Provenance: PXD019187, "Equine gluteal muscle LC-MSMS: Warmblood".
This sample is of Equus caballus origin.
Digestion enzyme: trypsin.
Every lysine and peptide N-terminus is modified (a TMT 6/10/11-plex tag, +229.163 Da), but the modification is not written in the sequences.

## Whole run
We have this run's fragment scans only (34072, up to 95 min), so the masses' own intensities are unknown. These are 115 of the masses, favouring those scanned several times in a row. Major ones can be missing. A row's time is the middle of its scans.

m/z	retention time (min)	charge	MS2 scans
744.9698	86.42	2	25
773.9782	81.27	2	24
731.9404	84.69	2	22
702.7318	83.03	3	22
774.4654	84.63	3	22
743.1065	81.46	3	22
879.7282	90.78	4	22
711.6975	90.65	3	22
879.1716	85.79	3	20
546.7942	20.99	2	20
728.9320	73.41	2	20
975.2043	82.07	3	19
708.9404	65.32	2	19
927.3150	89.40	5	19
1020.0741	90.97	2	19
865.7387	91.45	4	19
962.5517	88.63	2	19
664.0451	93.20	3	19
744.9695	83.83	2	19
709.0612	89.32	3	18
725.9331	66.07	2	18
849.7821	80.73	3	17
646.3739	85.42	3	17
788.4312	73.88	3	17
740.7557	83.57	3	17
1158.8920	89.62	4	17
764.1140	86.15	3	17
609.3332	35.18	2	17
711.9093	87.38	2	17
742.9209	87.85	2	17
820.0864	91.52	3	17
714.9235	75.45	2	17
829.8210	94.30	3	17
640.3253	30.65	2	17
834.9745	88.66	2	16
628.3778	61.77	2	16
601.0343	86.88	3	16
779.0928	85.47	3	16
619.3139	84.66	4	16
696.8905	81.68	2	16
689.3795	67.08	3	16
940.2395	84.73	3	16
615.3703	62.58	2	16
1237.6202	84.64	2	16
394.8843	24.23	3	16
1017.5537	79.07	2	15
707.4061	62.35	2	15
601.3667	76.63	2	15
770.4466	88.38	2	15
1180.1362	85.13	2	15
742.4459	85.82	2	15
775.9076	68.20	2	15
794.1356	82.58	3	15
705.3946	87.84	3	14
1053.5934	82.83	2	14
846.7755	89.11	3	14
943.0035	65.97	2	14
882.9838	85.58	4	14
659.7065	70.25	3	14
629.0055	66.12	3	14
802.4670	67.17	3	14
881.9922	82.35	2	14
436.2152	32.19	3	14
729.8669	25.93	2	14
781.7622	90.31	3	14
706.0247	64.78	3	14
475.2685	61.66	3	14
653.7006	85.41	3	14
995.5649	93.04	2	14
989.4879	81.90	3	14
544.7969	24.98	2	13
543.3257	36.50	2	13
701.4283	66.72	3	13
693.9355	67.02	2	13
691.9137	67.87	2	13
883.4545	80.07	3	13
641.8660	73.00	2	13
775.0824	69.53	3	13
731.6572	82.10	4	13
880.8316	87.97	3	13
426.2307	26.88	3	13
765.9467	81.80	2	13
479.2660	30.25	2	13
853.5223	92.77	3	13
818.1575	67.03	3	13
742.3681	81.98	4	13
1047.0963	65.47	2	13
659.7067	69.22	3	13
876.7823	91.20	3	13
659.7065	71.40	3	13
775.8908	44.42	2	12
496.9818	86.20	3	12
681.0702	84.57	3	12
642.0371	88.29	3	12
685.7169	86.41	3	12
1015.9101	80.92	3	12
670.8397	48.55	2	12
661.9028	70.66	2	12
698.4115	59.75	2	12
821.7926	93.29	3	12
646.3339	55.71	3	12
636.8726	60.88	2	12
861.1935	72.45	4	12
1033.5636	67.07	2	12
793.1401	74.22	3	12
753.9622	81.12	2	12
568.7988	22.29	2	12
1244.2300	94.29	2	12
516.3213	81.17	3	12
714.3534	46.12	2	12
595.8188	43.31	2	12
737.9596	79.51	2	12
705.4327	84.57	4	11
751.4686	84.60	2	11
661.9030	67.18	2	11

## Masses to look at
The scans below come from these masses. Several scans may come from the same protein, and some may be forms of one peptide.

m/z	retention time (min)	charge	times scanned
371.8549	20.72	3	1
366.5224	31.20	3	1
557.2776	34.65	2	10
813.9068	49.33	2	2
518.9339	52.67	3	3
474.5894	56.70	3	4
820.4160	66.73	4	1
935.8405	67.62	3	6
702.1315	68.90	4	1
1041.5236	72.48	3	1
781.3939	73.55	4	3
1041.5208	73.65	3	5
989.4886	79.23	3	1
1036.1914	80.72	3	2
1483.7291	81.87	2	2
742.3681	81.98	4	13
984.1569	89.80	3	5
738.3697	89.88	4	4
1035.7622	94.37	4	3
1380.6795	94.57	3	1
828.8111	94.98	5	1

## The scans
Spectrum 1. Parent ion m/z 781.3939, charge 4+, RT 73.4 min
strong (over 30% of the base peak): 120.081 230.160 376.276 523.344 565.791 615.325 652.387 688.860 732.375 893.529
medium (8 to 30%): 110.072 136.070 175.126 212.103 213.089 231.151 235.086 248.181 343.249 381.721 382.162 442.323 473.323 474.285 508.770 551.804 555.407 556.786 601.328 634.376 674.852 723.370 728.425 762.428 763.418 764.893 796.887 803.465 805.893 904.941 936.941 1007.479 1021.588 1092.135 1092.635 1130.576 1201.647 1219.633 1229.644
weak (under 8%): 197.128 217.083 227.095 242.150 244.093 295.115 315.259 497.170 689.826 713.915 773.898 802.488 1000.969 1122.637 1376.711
Match: RAAAEGGSSNVFSM[Oxidation]FDQTQIQEFK [0.99]
Fragment ions: 565.791: b10 2+, 376.276: y1, 120.081: immonium F, 615.325: b11 2+, 523.344: y2, 652.387: y3, 688.860: b12 2+, 732.375: b13 2+, 893.529: y5, 723.370: b13-H2O 2+, 763.418: y4-NH3, 936.941: b16 2+, 805.893: b14 2+, 1130.576: b10, 1201.647: a11, 381.721: y4-H2O 2+, 508.770: b9 2+, 1229.644: b11, 762.428: y4-H2O, 674.852: y9-NH3 2+, 796.887: b14-H2O 2+, 728.425: b5, 556.786: b10-H2O 2+, 634.376: y3-H2O, 1021.588: y6, 1122.637: y7, 497.170: int(SM[Oxidation]FD), 1376.711: b12, 242.150: int(QI), 244.093: int(DQ), 1000.969: b17 2+

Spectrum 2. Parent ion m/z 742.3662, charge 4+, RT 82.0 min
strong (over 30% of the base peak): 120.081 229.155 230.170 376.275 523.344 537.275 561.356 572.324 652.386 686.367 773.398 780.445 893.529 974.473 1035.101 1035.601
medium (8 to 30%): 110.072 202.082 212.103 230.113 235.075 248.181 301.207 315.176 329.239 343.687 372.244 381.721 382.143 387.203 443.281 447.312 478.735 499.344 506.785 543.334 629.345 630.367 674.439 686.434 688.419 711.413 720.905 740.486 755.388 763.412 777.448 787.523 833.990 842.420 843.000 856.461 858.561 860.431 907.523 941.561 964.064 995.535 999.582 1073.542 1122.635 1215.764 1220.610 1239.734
Relative to scan 1, this peptide measures about 156.11 Da lighter. The peaks in common include scan 1's y1, y2, y3, y5 and y7. Shifted by that mass: that scan's b5 to 572.324 (b4 here), b10 to 974.473 (b9 here), b11 to 1073.542 (b10 here), b12 to 1220.610 (b11 here).
Match: AAAEGGSSNVFSM[Oxidation]FDQTQIQEFK [0.99]
Fragment ions: 376.275: y1, 230.170: intact tag, 523.344: y2, 120.081: immonium F, 780.445: y4, 652.386: y3, 974.473: b9, 686.367: b6, 572.324: b4, 893.529: y5, 773.398: b7, 443.281: b3, 1073.542: b10, 301.207: b1, 860.431: b8, 763.412: y4-NH3, 235.075: int(SM[Oxidation]), 629.345: b5, 842.420: b8-H2O, 202.082: int(SN), 230.113: int(QT), 372.244: b2, 755.388: b7-H2O, 381.721: y4-H2O 2+, 212.103: int(QT-H2O), 1220.610: b11, 382.143: int(FSM[Oxidation]), 1122.635: y7
Further peaks fit a co-eluting peptide: ALESPERPFLAILGGAK, charge 3, m/z 743.10; its peaks: 447.312: y2, 543.334: b3, 561.356: y4, 630.367: b4, 674.439: y5, 787.523: y6, 856.461: b6, 858.561: y7, 1215.764: y10

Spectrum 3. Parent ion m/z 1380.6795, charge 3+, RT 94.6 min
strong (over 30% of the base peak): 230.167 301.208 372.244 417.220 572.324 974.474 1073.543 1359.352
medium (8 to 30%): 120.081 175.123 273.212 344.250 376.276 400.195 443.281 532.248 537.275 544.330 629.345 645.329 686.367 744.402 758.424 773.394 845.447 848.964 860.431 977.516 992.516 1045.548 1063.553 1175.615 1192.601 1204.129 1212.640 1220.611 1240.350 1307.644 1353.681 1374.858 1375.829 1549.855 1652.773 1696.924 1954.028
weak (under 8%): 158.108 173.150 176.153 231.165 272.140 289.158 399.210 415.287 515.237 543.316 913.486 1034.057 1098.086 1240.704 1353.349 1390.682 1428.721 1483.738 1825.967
Relative to scan 2, this peptide measures about 1173.58 Da heavier. Shared peaks include scan 2's b4, b5, b6, b7, b8, b9, b10 and b11. Shifted by that mass: that scan's y1 to 1549.855 (y11 here), y2 to 1696.924 (y12 here), y3 to 1825.967 (y13 here), y4 to 1954.028 (y14 here).
Match: AAAEGGSSNVFSM[Oxidation]FDQTQIQEFKEAFTVIDQNR [0.99]
Fragment ions: 417.220: y3, 572.324: b4, 1359.352: precursor-CH4SO 3+, 1073.543: b10, 974.474: b9, 372.244: b2, 301.208: b1, 443.281: b3, 1220.611: b11, 1063.553: y9, 532.248: y4, 1192.601: y10, 645.329: y5, 845.447: y7, 773.394: b7, 1212.640: y18 2+, 992.516: y8, 273.212: a1, 1045.548: y9-H2O, 1652.773: b15-CH4SO, 1307.644: b12, 629.345: b5, 686.367: b6, 1204.129: y18-NH3 2+, 744.402: y6, 848.964: y12 2+, 400.195: y3-NH3, 860.431: b8, 1696.924: y12, 544.330: a4, 120.081: immonium F, 1954.028: y14, 977.516: y14 2+, 1549.855: y11, 344.250: a2, 1825.967: y13, 1034.057: y15 2+, 1098.086: y16 2+, 913.486: y13 2+, 399.210: y3-H2O, 415.287: a3, 1390.682: b13-CH4SO

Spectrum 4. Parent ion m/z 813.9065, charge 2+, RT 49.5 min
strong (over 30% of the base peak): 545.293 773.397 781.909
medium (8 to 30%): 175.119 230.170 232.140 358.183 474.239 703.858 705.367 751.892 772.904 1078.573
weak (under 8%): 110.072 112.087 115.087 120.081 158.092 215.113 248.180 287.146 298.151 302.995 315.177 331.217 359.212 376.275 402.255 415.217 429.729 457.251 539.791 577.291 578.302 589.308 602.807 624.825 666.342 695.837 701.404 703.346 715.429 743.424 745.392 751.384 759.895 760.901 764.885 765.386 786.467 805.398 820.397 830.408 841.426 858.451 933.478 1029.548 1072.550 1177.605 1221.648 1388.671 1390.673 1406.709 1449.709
Match: EDLRDTFAAM[Oxidation]GR [0.99]
Fragment ions: 781.909: precursor-CH4SO 2+, 545.293: y10-CH4SO 2+, 474.239: b2, 230.170: intact tag, 175.119: y1, 705.367: y7-CH4SO, 232.140: y2, 805.398: precursor-NH3 2+, 858.451: b5, 577.291: y10 2+, 359.212: b1, 820.397: y8-CH4SO, 158.092: y1-NH3, 841.426: b5-NH3, 743.424: b4, 331.217: a1, 120.081: immonium F, 112.087: immonium R-NH3, 457.251: y5-CH4SO, 624.825: b9 2+, 215.113: y2-NH3, 315.177: y3-CH4SO, 589.308: b8 2+, 715.429: a4, 1177.605: b8

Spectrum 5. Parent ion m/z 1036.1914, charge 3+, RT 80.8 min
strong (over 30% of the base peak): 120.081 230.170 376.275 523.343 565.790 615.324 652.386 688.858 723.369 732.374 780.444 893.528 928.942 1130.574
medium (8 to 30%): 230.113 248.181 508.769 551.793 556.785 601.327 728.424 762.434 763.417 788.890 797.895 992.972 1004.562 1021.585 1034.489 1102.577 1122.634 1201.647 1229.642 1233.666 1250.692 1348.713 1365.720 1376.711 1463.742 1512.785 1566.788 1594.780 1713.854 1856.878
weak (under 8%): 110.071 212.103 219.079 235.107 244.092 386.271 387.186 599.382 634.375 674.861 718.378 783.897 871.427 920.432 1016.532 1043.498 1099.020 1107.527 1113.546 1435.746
Compared with scan 1, the neutral mass is about 15.99 Da lighter. The peaks in common include that scan's b12 2+, b13 2+, y1, y2, y3, y5, y6 and y7. Shifted by that mass, divided by the ion's charge: that scan's b14 2+ to 797.895, b16 2+ to 928.942, b17 2+ to 992.972.
Match: RAAAEGGSSNVFSMFDQTQIQEFK [0.99]
Fragment ions: 565.790: b10 2+, 780.444: y4, 523.343: y2, 376.275: y1, 615.324: b11 2+, 652.386: y3, 893.528: y5, 732.374: b13 2+, 928.942: b16 2+, 723.369: b13-H2O 2+, 230.170: intact tag, 120.081: immonium F, 688.858: b12 2+, 1130.574: b10, 1201.647: a11, 1122.634: y7, 763.417: y4-NH3, 1021.585: y6, 1229.642: b11, 1348.713: a12, 1856.878: b16, 230.113: int(QT), 1376.711: b12, 1365.720: y9, 1004.562: y6-NH3, 728.424: b5, 556.785: b10-H2O 2+, 992.972: b17 2+, 797.895: b14 2+, 1566.788: a14, 1233.666: y8-NH3, 1463.742: b13, 1594.780: b14, 762.434: y4-H2O, 508.769: b9 2+, 1250.692: y8, 788.890: b14-H2O 2+, 1512.785: y10, 1034.489: b18-H2O 2+, 1102.577: a10, 1435.746: a13, 244.092: int(DQ), 634.375: y3-H2O, 1107.527: b19 2+, 212.103: int(QT-H2O), 1043.498: b18 2+, 1016.532: b9, 219.079: int(SM), 1099.020: b19-NH3 2+, 1113.546: b10-NH3, 920.432: b16-NH3 2+, 871.427: b15 2+, 386.271: b1, 235.107: int(FS), 599.382: b4

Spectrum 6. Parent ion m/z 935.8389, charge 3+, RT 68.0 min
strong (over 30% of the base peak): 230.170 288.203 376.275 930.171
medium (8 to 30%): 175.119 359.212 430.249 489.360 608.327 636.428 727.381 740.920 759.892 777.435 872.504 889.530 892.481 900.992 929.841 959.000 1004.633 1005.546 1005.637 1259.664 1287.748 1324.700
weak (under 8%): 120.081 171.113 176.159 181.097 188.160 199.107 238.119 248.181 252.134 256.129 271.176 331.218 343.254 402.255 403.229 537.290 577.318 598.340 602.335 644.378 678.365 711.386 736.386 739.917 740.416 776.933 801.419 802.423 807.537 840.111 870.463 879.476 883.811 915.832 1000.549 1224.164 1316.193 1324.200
Match: EAFTVIDQNRDGIIDKEDLR [0.99]
Fragment ions: 288.203: y2, 230.170: intact tag, 930.171: precursor-NH3 3+, 359.212: b1, 1005.546: b7, 1259.664: b18 2+, 430.249: b2, 175.119: y1, 889.530: y5, 777.435: b5, 900.992: y13 2+, 959.000: b15 2+, 892.481: b14-H2O 2+, 1287.748: y9, 759.892: b11 2+, 929.841: precursor-H2O 3+, 872.504: b6-H2O, 331.218: a1, 678.365: b4, 171.113: int(GI), 644.378: y9 2+, 577.318: b3, 402.255: a2, 1224.164: y19 2+, 602.335: int(DKE), 403.229: y3, 1316.193: b19 2+, 271.176: y2-NH3, 120.081: immonium F

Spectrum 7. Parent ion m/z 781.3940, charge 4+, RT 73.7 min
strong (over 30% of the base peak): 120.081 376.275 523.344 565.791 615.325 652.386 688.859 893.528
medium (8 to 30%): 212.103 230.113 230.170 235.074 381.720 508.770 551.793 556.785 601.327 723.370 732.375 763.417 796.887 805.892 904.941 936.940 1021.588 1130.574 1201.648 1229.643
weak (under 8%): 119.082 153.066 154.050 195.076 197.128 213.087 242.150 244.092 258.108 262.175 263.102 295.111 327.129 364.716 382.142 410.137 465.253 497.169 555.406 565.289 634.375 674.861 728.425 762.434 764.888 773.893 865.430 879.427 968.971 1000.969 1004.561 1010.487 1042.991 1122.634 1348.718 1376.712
Same precursor as scan 1 and at about the same time. The peaks in common include that scan's b16 2+, b17 2+, y1, y2, y3, y5, y6 and y7.
Match: RAAAEGGSSNVFSM[Oxidation]FDQTQIQEFK [0.99]
Fragment ions: 565.791: b10 2+, 615.325: b11 2+, 523.344: y2, 120.081: immonium F, 376.275: y1, 652.386: y3, 688.859: b12 2+, 893.528: y5, 732.375: b13 2+, 230.170: intact tag, 723.370: b13-H2O 2+, 936.940: b16 2+, 763.417: y4-NH3, 230.113: int(QT), 1130.574: b10, 805.892: b14 2+, 235.074: int(SM[Oxidation]), 508.770: b9 2+, 1201.648: a11, 1229.643: b11, 212.103: int(QT-H2O), 381.720: y4-H2O 2+, 796.887: b14-H2O 2+, 556.785: b10-H2O 2+, 1021.588: y6, 1376.712: b12, 762.434: y4-H2O, 634.375: y3-H2O, 244.092: int(DQ), 242.150: int(QI), 1004.561: y6-NH3, 1122.634: y7, 879.427: b15 2+, 382.142: int(FSM[Oxidation]), 1000.969: b17 2+, 728.425: b5, 497.169: int(SM[Oxidation]FD), 1348.718: a12, 410.137: int(M[Oxidation]FD), 295.111: int(M[Oxidation]F), 465.253: b8 2+, 263.102: int(FD), 258.108: int(QE), 364.716: b5 2+, 262.175: y2 2+

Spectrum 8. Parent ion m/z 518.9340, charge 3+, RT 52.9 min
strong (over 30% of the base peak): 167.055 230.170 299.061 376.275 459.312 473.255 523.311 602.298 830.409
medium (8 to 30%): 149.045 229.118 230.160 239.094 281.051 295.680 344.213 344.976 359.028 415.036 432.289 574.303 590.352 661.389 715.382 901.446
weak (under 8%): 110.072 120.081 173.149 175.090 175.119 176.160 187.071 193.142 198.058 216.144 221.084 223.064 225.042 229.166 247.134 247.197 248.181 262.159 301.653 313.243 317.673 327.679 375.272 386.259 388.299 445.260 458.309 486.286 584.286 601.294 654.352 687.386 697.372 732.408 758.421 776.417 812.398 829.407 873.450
Match: NEELDAMM[Oxidation]K [0.99]
Fragment ions: 830.409: b5, 602.298: b3, 459.312: y2-CH4SO, 376.275: y1, 523.311: y2, 230.170: intact tag, 473.255: b2, 590.352: y3-CH4SO, 901.446: b6, 230.160: y2-CH4SO 2+, 715.382: b4, 344.213: b1, 574.303: a3, 229.118: int(LD), 661.389: y4-CH4SO, 295.680: y3-CH4SO 2+, 445.260: a2, 654.352: y3, 776.417: y5-CH4SO, 584.286: b3-H2O, 687.386: a4, 327.679: y3 2+, 262.159: y2 2+, 873.450: a6, 812.398: b5-H2O, 187.071: int(DA), 697.372: b4-H2O

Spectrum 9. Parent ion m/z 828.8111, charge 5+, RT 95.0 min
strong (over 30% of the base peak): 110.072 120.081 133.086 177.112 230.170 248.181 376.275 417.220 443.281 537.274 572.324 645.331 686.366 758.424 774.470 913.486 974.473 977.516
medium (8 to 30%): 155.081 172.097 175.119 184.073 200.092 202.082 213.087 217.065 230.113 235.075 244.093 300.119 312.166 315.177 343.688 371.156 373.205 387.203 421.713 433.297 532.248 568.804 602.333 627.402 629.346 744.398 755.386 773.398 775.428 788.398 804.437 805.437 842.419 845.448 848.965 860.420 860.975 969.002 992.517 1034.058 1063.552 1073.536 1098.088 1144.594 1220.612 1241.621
The same neutral mass as scan 3, in a different charge state and at about the same time. Recurring here: scan 3's y7, y8, y9, y12 2+, y13 2+, y14 2+, y15 2+ and y16 2+.
Match: AAAEGGSSNVFSM[Oxidation]FDQTQIQEFKEAFTVIDQNR [0.99]
Fragment ions: 120.081: immonium F, 230.170: intact tag, 974.473: b9, 686.366: b6, 417.220: y3, 572.324: b4, 977.516: y14 2+, 645.331: y5, 913.486: y13 2+, 443.281: b3, 773.398: b7, 175.119: y1, 1034.058: y15 2+, 848.965: y12 2+, 217.065: int(SM[Oxidation]-H2O), 992.517: y8, 845.448: y7, 1073.536: b10, 235.075: int(SM[Oxidation]), 532.248: y4, 755.386: b7-H2O, 744.398: y6, 842.419: b8-H2O, 244.093: int(DQ), 202.082: int(SN), 184.073: int(SN-H2O), 1220.612: b11, 1063.552: y9, 969.002: y14-NH3 2+, 629.346: b5, 1098.088: y16 2+, 775.428: y11 2+, 230.113: int(QT)

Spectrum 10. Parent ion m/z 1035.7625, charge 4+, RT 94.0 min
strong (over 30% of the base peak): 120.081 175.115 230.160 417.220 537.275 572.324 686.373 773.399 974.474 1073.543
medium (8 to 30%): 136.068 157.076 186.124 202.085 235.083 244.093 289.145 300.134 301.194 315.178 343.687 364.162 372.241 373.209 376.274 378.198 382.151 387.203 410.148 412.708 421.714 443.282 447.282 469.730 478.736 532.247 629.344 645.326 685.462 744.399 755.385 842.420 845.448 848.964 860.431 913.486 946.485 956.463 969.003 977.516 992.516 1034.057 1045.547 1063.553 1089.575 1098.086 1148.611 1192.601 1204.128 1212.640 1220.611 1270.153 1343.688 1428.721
The same neutral mass as scan 9, at another charge. Recurring here: that scan's y7, y8, y9, y12 2+, y13 2+, y14 2+, y15 2+ and y16 2+.
Match: AAAEGGSSNVFSM[Oxidation]FDQTQIQEFKEAFTVIDQNR [0.99]
Fragment ions: 974.474: b9, 417.220: y3, 120.081: immonium F, 1073.543: b10, 686.373: b6, 572.324: b4, 773.399: b7, 860.431: b8, 443.282: b3, 977.516: y14 2+, 1034.057: y15 2+, 1220.611: b11, 1148.611: y17 2+, 645.326: y5, 845.448: y7, 629.344: b5, 532.247: y4, 1270.153: y19 2+, 842.420: b8-H2O, 1063.553: y9, 992.516: y8, 1192.601: y10, 1204.128: y18-NH3 2+, 848.964: y12 2+, 1212.640: y18 2+, 372.241: b2, 1343.688: y20 2+, 1098.086: y16 2+, 755.385: b7-H2O, 744.399: y6, 913.486: y13 2+, 1045.547: y9-H2O, 946.485: a9, 969.003: y14-NH3 2+, 1089.575: y16-NH3 2+, 956.463: b9-H2O, 244.093: int(DQ)

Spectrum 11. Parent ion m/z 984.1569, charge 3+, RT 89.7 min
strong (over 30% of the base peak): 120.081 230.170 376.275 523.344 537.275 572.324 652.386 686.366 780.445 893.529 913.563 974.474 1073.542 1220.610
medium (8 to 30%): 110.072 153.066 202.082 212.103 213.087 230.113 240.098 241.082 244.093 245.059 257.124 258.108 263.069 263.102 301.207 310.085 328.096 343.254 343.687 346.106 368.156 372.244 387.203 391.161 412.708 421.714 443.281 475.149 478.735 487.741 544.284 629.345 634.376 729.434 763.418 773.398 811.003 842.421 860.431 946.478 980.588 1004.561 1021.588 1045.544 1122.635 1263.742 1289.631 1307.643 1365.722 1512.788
Relative to scan 2, this peptide measures about 15.99 Da lighter. Recurring here: scan 2's b10, b11, y1, y2, y3, y4, y5 and y7.
Match: AAAEGGSSNVFSMFDQTQIQEFK [0.99]
Fragment ions: 974.474: b9, 780.445: y4, 376.275: y1, 523.344: y2, 230.170: intact tag, 1073.542: b10, 652.386: y3, 893.529: y5, 120.081: immonium F, 572.324: b4, 1220.610: b11, 686.366: b6, 773.398: b7, 1122.635: y7, 860.431: b8, 230.113: int(QT), 1307.643: b12, 240.098: int(QE-H2O), 1021.588: y6, 443.281: b3, 763.418: y4-NH3, 1365.722: y9, 629.345: b5, 1289.631: b12-H2O, 842.421: b8-H2O, 258.108: int(QE), 372.244: b2, 1045.544: a10, 212.103: int(QT-H2O), 263.102: int(FD), 391.161: int(FDQ), 1004.561: y6-NH3, 301.207: b1, 946.478: a9, 1512.788: y10, 244.093: int(DQ), 634.376: y3-H2O, 202.082: int(SN)

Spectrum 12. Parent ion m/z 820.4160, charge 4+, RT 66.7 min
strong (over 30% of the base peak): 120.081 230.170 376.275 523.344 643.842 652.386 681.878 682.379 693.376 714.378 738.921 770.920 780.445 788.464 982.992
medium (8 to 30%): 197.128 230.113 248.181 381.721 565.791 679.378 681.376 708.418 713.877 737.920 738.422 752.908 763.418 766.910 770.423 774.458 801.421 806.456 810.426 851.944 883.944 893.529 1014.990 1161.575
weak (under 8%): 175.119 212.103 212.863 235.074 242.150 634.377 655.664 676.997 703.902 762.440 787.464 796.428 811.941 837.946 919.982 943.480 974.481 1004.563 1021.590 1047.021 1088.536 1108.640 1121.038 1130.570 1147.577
Against scan 7, the neutral mass is about 156.09 Da heavier. Recurring here: scan 7's y1, y2, y3, y5 and y6. Shifted by that mass, divided by the ion's charge: that scan's b10 2+ to 643.842 (b11 2+ here), b11 2+ to 693.376 (b12 2+ here), b12 2+ to 766.910 (b13 2+ here), b13 2+ to 810.426 (b14 2+ here), b14 2+ to 883.944 (b15 2+ here).
Match: RRAAAEGGSSNVFSM[Oxidation]FDQTQIQEFK [0.99]
Fragment ions: 376.275: y1, 523.344: y2, 230.170: intact tag, 780.445: y4, 120.081: immonium F, 652.386: y3, 693.376: b12 2+, 643.842: b11 2+, 893.529: y5, 766.910: b13 2+, 1014.990: b17 2+, 763.418: y4-NH3, 801.421: b14-H2O 2+, 883.944: b15 2+, 810.426: b14 2+, 381.721: y4-H2O 2+, 1021.590: y6, 634.377: y3-H2O, 1121.038: b19-NH3 2+, 762.440: y4-H2O, 1088.536: y16-H2O 2+, 676.997: b17 3+, 1004.563: y6-NH3

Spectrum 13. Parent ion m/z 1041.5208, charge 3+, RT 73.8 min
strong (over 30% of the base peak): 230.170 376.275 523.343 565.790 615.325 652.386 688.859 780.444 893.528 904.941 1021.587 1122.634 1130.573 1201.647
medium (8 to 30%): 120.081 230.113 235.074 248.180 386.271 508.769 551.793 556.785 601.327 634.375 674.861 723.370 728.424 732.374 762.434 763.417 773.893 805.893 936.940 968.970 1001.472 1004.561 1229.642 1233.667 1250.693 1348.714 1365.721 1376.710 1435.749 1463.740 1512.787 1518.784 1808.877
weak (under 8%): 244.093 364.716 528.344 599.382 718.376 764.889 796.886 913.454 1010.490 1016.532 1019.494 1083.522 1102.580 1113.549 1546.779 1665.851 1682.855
Same neutral mass as scan 1, in a different charge state and at about the same time. Shared peaks include scan 1's b14 2+, b16 2+, y1, y2, y3, y5, y6 and y7.
Match: RAAAEGGSSNVFSM[Oxidation]FDQTQIQEFK [0.99]
Fragment ions: 780.444: y4, 565.790: b10 2+, 523.343: y2, 376.275: y1, 652.386: y3, 893.528: y5, 615.325: b11 2+, 230.170: intact tag, 1201.647: a11, 1130.573: b10, 1122.634: y7, 688.859: b12 2+, 1021.587: y6, 120.081: immonium F, 732.374: b13 2+, 1348.714: a12, 763.417: y4-NH3, 1229.642: b11, 1376.710: b12, 936.940: b16 2+, 723.370: b13-H2O 2+, 728.424: b5, 1233.667: y8-NH3, 230.113: int(QT), 1250.693: y8, 1004.561: y6-NH3, 1365.721: y9, 556.785: b10-H2O 2+, 634.375: y3-H2O, 1808.877: b16-CH4SO, 508.769: b9 2+, 762.434: y4-H2O, 235.074: int(SM[Oxidation]), 805.893: b14 2+, 1463.740: b13, 1512.787: y10, 1435.749: a13, 386.271: b1, 1102.580: a10, 1546.779: b14-CH4SO, 796.886: b14-H2O 2+, 528.344: b3, 599.382: b4, 244.093: int(DQ), 1016.532: b9, 364.716: b5 2+, 1113.549: b10-NH3, 1682.855: y12-CH4SO

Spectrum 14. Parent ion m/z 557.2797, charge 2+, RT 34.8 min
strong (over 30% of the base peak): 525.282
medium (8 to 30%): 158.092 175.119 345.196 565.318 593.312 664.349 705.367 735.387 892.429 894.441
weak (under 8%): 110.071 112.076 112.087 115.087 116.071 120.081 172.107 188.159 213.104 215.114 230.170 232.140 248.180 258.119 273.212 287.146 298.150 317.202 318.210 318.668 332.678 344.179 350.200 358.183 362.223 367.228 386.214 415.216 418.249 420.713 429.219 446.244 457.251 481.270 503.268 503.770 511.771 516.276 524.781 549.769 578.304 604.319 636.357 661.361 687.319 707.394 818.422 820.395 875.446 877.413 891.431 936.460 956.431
Relative to scan 4, this peptide measures about 513.25 Da lighter. Recurring here: that scan's y1 and y2. Shifted by that mass: that scan's b5 to 345.196 (b1 here), b8 to 664.349 (b4 here).
Match: DTFAAM[Oxidation]GR [0.99]
Fragment ions: 525.282: precursor-CH4SO 2+, 664.349: b4, 705.367: y7-CH4SO, 565.318: a3, 735.387: b5, 175.119: y1, 345.196: b1, 158.092: y1-NH3, 593.312: b3, 232.140: y2, 230.170: intact tag, 215.114: y2-NH3, 446.244: b2, 112.087: immonium R-NH3, 818.422: b6-CH4SO, 707.394: a5, 604.319: y6-CH4SO, 418.249: a2, 636.357: a4, 457.251: y5-CH4SO, 386.214: y4-CH4SO, 120.081: immonium F, 317.202: a1, 875.446: b7-CH4SO

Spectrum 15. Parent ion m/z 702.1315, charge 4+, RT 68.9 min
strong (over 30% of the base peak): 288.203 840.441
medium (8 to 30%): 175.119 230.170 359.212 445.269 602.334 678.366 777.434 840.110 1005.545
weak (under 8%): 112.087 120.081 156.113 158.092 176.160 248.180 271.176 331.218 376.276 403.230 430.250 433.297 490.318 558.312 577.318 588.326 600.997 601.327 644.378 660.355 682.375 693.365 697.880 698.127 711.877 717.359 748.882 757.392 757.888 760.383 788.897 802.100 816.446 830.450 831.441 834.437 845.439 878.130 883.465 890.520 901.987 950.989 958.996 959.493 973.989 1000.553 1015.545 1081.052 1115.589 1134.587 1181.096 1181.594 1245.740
Same neutral mass as scan 6, in a different charge state. The peaks in common include scan 6's b4, b5, b7, b15 2+, y1, y2, y3 and y9 2+.
Match: EAFTVIDQNRDGIIDKEDLR [0.99]
Fragment ions: 288.203: y2, 230.170: intact tag, 175.119: y1, 1005.545: b7, 678.366: b4, 840.110: b18 3+, 777.434: b5, 602.334: int(DKE), 445.269: y5 2+, 359.212: b1, 577.318: b3, 430.250: b2, 120.081: immonium F, 644.378: y9 2+, 271.176: y2-NH3, 693.365: b10-H2O 2+, 816.446: y19 3+, 158.092: y1-NH3, 660.355: b4-H2O, 558.312: y12 3+, 1115.589: b8-H2O, 331.218: a1, 890.520: b6, 958.996: b15 2+, 717.359: int(DKED), 403.230: y3, 698.127: precursor-NH3 4+ M+1, 112.087: immonium R-NH3, 600.997: y13 3+, 697.880: precursor-NH3 4+

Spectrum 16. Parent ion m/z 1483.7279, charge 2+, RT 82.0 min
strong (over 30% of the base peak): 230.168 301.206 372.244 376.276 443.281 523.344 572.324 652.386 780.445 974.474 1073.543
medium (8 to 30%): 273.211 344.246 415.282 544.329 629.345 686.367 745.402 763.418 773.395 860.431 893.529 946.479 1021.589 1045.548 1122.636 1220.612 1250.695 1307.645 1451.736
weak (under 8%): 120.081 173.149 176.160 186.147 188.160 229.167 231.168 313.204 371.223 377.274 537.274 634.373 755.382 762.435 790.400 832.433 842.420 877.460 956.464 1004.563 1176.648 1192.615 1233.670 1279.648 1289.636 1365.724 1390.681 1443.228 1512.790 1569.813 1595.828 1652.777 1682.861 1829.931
The same neutral mass as scan 2, in a different charge state and at about the same time. Recurring here: scan 2's b10, b11, y1, y2, y3, y4, y5 and y7.
Match: AAAEGGSSNVFSM[Oxidation]FDQTQIQEFK [0.99]
Fragment ions: 230.168: intact tag, 376.276: y1, 523.344: y2, 572.324: b4, 372.244: b2, 780.445: y4, 974.474: b9, 301.206: b1, 443.281: b3, 1073.543: b10, 652.386: y3, 893.529: y5, 1220.612: b11, 273.211: a1, 773.395: b7, 686.367: b6, 629.345: b5, 1250.695: y8, 1045.548: a10, 1021.589: y6, 344.246: a2, 544.329: a4, 860.431: b8, 1122.636: y7, 1451.736: precursor-CH4SO 2+, 1307.645: b12, 745.402: a7, 763.418: y4-NH3, 946.479: a9, 1652.777: b15-CH4SO, 1233.670: y8-NH3, 634.373: y3-H2O, 1365.724: y9, 1682.861: y12-CH4SO, 1829.931: y13-CH4SO, 762.435: y4-H2O, 1512.790: y10, 1192.615: a11, 1004.563: y6-NH3, 832.433: a8, 956.464: b9-H2O, 1595.828: y11-CH4SO, 842.420: b8-H2O, 120.081: immonium F, 1279.648: a12, 1390.681: b13-CH4SO, 1289.636: b12-H2O, 755.382: b7-H2O

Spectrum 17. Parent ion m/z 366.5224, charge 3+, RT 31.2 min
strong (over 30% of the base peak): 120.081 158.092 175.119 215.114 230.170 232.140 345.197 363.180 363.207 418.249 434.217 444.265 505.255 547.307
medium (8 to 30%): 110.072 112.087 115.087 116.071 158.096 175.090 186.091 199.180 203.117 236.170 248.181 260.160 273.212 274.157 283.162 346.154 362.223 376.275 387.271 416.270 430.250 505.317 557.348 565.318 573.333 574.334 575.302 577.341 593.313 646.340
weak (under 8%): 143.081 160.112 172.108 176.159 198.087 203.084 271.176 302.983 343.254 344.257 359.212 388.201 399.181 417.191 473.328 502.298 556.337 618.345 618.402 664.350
Compared with scan 14, this peptide measures about 16.00 Da lighter. The peaks in common include that scan's b1, b3, b4, y1 and y2.
Match: DTFAAMGR [0.99]
Fragment ions: 175.119: y1, 434.217: y4, 363.180: y3, 120.081: immonium F, 345.197: b1, 418.249: a2, 158.092: y1-NH3, 505.255: y5, 230.170: intact tag, 232.140: y2, 215.114: y2-NH3, 575.302: b3-H2O, 593.313: b3, 565.318: a3, 115.087: int(AA-CO), 175.090: int(AM-CO), 112.087: immonium R-NH3, 346.154: y3-NH3, 646.340: b4-H2O, 664.350: b4, 203.084: int(AM), 417.191: y4-NH3, 143.081: int(AA)

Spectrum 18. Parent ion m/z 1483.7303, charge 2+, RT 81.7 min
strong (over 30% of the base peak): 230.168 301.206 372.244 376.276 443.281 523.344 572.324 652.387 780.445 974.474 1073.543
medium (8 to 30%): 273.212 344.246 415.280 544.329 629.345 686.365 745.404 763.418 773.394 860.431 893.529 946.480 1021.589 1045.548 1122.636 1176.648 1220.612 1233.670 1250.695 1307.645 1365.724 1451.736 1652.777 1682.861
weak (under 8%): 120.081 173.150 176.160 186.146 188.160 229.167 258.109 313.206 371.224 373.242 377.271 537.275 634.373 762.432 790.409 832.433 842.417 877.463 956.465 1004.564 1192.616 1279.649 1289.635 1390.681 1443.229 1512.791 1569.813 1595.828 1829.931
Same precursor as scan 16 and at about the same time. Recurring here: scan 16's y3, y4, y5, y6, y7, y8, y9 and y10.
Match: AAAEGGSSNVFSM[Oxidation]FDQTQIQEFK [0.99]
Fragment ions: 230.168: intact tag, 523.344: y2, 376.276: y1, 572.324: b4, 780.445: y4, 974.474: b9, 372.244: b2, 301.206: b1, 443.281: b3, 1073.543: b10, 652.387: y3, 893.529: y5, 1220.612: b11, 773.394: b7, 273.212: a1, 1250.695: y8, 686.365: b6, 1045.548: a10, 629.345: b5, 1021.589: y6, 1122.636: y7, 544.329: a4, 344.246: a2, 860.431: b8, 1451.736: precursor-CH4SO 2+, 1307.645: b12, 763.418: y4-NH3, 745.404: a7, 1652.777: b15-CH4SO, 946.480: a9, 1233.670: y8-NH3, 1365.724: y9, 1682.861: y12-CH4SO, 1192.616: a11, 1512.791: y10, 634.373: y3-H2O, 956.465: b9-H2O, 1829.931: y13-CH4SO, 762.432: y4-H2O, 832.433: a8, 1004.564: y6-NH3, 1595.828: y11-CH4SO, 842.417: b8-H2O, 1279.649: a12, 120.081: immonium F, 1390.681: b13-CH4SO, 1289.635: b12-H2O, 258.109: int(QE)

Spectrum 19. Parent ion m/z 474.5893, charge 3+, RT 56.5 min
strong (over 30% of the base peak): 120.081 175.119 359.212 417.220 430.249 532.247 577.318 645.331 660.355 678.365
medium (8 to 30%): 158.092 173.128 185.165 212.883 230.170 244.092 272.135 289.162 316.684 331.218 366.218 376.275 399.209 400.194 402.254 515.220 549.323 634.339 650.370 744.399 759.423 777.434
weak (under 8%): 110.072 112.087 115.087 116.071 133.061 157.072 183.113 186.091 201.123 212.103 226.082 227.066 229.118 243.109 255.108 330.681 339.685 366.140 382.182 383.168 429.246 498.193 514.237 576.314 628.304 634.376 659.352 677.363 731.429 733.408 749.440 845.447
Relative to scan 6, this peptide measures about 1383.75 Da lighter. Recurring here: scan 6's b1, b2, b3, b4, b5 and y1.
Match: EAFTVIDQNR [0.99]
Fragment ions: 532.247: y4, 430.249: b2, 577.318: b3, 645.331: y5, 417.220: y3, 678.365: b4, 660.355: b4-H2O, 120.081: immonium F, 359.212: b1, 175.119: y1, 549.323: a3, 230.170: intact tag, 272.135: y2-NH3, 650.370: a4, 744.399: y6, 402.254: a2, 400.194: y3-NH3, 515.220: y4-NH3, 777.434: b5, 173.128: int(TV-CO), 331.218: a1, 759.423: b5-H2O, 244.092: int(DQ), 158.092: y1-NH3, 289.162: y2, 399.209: y3-H2O, 749.440: a5, 201.123: int(TV), 229.118: int(ID), 845.447: y7, 112.087: immonium R-NH3, 628.304: y5-NH3, 243.109: int(QN), 514.237: y4-H2O, 183.113: int(TV-H2O)

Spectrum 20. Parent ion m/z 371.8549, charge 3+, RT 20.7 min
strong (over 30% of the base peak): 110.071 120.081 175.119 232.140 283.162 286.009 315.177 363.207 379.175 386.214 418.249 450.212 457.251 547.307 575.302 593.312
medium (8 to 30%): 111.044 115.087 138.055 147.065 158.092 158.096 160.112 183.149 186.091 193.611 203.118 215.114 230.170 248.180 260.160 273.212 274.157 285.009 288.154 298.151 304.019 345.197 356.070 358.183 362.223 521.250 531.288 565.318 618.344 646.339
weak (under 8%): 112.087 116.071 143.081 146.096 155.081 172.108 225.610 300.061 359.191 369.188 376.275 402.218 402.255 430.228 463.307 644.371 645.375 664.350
Same neutral mass as scan 14, at another charge, but 14 min earlier. The peaks in common include that scan's b1, b3, b4, y1 and y2.
Match: DTFAAM[Oxidation]GR [0.99]
Fragment ions: 386.214: y4-CH4SO, 120.081: immonium F, 457.251: y5-CH4SO, 315.177: y3-CH4SO, 418.249: a2, 575.302: b3-H2O, 450.212: y4, 593.312: b3, 175.119: y1, 232.140: y2, 379.175: y3, 230.170: intact tag, 565.318: a3, 345.197: b1, 158.092: y1-NH3, 521.250: y5, 646.339: b4-H2O, 215.114: y2-NH3, 193.611: y4-CH4SO 2+, 225.610: y4 2+, 664.350: b4, 112.087: immonium R-NH3

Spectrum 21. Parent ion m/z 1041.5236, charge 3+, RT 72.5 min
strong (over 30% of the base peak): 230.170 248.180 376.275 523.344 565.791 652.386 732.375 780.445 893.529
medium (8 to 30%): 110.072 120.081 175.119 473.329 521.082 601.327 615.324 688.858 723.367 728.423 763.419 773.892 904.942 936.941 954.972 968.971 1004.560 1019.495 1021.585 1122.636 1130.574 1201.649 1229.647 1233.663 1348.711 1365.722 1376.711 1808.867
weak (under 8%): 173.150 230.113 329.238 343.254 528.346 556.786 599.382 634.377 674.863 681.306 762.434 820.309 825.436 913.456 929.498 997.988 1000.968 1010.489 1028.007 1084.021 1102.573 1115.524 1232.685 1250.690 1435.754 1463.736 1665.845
The same neutral mass as scan 7, at another charge. The peaks in common include scan 7's b16 2+, b17 2+, y1, y2, y3, y5, y6 and y7.
Match: RAAAEGGSSNVFSM[Oxidation]FDQTQIQEFK [0.99]
Fragment ions: 230.170: intact tag, 376.275: y1, 780.445: y4, 565.791: b10 2+, 523.344: y2, 652.386: y3, 893.529: y5, 732.375: b13 2+, 1201.649: a11, 120.081: immonium F, 1130.574: b10, 615.324: b11 2+, 688.858: b12 2+, 1376.711: b12, 1021.585: y6, 1122.636: y7, 763.419: y4-NH3, 936.941: b16 2+, 1348.711: a12, 1229.647: b11, 723.367: b13-H2O 2+, 728.423: b5, 1004.560: y6-NH3, 1233.663: y8-NH3, 1808.867: b16-CH4SO, 1365.722: y9, 599.382: b4, 634.377: y3-H2O, 1250.690: y8, 1115.524: b19 2+, 1463.736: b13, 1000.968: b17 2+, 230.113: int(QT), 929.498: b8, 1102.573: a10, 762.434: y4-H2O, 825.436: b7-NH3, 1435.754: a13, 556.786: b10-H2O 2+, 1232.685: y8-H2O, 528.346: b3

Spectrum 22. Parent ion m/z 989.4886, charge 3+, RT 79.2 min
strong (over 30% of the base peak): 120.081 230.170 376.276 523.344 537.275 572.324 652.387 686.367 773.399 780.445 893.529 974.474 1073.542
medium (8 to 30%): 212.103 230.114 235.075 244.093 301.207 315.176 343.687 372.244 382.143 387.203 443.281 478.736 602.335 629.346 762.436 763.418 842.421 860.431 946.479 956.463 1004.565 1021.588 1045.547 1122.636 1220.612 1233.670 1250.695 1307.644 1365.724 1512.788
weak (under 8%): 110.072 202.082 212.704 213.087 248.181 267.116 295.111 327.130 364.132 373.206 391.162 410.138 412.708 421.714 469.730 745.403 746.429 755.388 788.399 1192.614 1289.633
The same neutral mass as scan 18, in a different charge state, but 2 min earlier. The peaks in common include scan 18's y3, y4, y5, y6, y7, y8, y9 and y10.
Match: AAAEGGSSNVFSM[Oxidation]FDQTQIQEFK [0.99]
Fragment ions: 974.474: b9, 780.445: y4, 376.276: y1, 523.344: y2, 230.170: intact tag, 1073.542: b10, 652.387: y3, 893.529: y5, 572.324: b4, 120.081: immonium F, 686.367: b6, 773.399: b7, 1122.636: y7, 1220.612: b11, 1021.588: y6, 443.281: b3, 860.431: b8, 763.418: y4-NH3, 372.244: b2, 1045.547: a10, 629.346: b5, 235.075: int(SM[Oxidation]), 1365.724: y9, 230.114: int(QT), 1307.644: b12, 301.207: b1, 842.421: b8-H2O, 956.463: b9-H2O, 946.479: a9, 762.436: y4-H2O, 1004.565: y6-NH3, 1250.695: y8, 382.143: int(FSM[Oxidation]), 1512.788: y10, 1233.670: y8-NH3, 212.103: int(QT-H2O), 244.093: int(DQ), 1289.633: b12-H2O, 202.082: int(SN), 745.403: a7, 410.138: int(M[Oxidation]FD), 267.116: int(M[Oxidation]F-CO), 295.111: int(M[Oxidation]F), 1192.614: a11, 364.132: int(FSM[Oxidation]-H2O), 755.388: b7-H2O, 391.162: int(FDQ)

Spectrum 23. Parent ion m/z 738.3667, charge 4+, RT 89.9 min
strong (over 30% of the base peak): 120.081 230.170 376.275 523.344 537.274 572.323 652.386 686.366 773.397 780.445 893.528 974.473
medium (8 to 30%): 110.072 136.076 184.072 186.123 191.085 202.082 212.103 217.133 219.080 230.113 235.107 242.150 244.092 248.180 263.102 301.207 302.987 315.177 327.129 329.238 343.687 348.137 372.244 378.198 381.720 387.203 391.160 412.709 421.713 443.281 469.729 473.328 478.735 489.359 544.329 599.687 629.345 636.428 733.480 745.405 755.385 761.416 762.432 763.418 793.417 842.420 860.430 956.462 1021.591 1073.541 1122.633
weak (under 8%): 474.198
The same neutral mass as scan 11, in a different charge state and at about the same time. Shared peaks include scan 11's b10, y1, y2, y3, y4, y5, y6 and y7.
Match: AAAEGGSSNVFSMFDQTQIQEFK [0.99]
Fragment ions: 376.275: y1, 780.445: y4, 120.081: immonium F, 523.344: y2, 230.170: intact tag, 974.473: b9, 652.386: y3, 686.366: b6, 572.323: b4, 893.528: y5, 773.397: b7, 763.418: y4-NH3, 443.281: b3, 860.430: b8, 842.420: b8-H2O, 629.345: b5, 1073.541: b10, 230.113: int(QT), 202.082: int(SN), 372.244: b2, 212.103: int(QT-H2O), 1122.633: y7, 755.385: b7-H2O, 301.207: b1, 244.092: int(DQ), 1021.591: y6, 235.107: int(FS), 219.080: int(SM), 391.160: int(FDQ), 956.462: b9-H2O, 242.150: int(QI), 191.085: int(SM-CO), 381.720: y4-H2O 2+, 184.072: int(SN-H2O), 263.102: int(FD), 762.432: y4-H2O, 745.405: a7, 544.329: a4

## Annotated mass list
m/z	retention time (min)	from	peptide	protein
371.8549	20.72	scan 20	DTFAAM[Oxidation]GR	MYL11
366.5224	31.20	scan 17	DTFAAMGR	MYL11
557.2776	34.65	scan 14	DTFAAM[Oxidation]GR	MYL11
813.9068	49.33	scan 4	EDLRDTFAAM[Oxidation]GR	MYL11
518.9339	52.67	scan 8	NEELDAMM[Oxidation]K	MYL11
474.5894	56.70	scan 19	EAFTVIDQNR	MYL11
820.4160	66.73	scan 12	RRAAAEGGSSNVFSM[Oxidation]FDQTQIQEFK	MYL11
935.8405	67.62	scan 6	EAFTVIDQNRDGIIDKEDLR	MYL11
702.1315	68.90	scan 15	EAFTVIDQNRDGIIDKEDLR	MYL11
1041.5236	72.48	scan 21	RAAAEGGSSNVFSM[Oxidation]FDQTQIQEFK	MYL11
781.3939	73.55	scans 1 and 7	RAAAEGGSSNVFSM[Oxidation]FDQTQIQEFK	MYL11
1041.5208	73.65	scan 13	RAAAEGGSSNVFSM[Oxidation]FDQTQIQEFK	MYL11
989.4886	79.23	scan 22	AAAEGGSSNVFSM[Oxidation]FDQTQIQEFK	MYL11
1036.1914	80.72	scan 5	RAAAEGGSSNVFSMFDQTQIQEFK	MYL11
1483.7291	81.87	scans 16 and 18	AAAEGGSSNVFSM[Oxidation]FDQTQIQEFK	MYL11
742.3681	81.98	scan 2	AAAEGGSSNVFSM[Oxidation]FDQTQIQEFK	MYL11
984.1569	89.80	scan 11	AAAEGGSSNVFSMFDQTQIQEFK	MYL11
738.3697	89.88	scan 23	AAAEGGSSNVFSMFDQTQIQEFK	MYL11
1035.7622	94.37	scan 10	AAAEGGSSNVFSM[Oxidation]FDQTQIQEFKEAFTVIDQNR	MYL11
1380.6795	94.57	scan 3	AAAEGGSSNVFSM[Oxidation]FDQTQIQEFKEAFTVIDQNR	MYL11
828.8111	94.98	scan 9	AAAEGGSSNVFSM[Oxidation]FDQTQIQEFKEAFTVIDQNR	MYL11

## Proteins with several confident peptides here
- Scans 1, 2, 3, 4, 5, 6, 7, 8, 9, 10, 11, 12, 13, 14, 15, 16, 17, 18, 19, 20, 21, 22 and 23: 9 peptides of Myosin light chain 11 (MYL11, A0A9L0RRT1). These scans cover residues 37-89 and 94-102 of its 199 residues.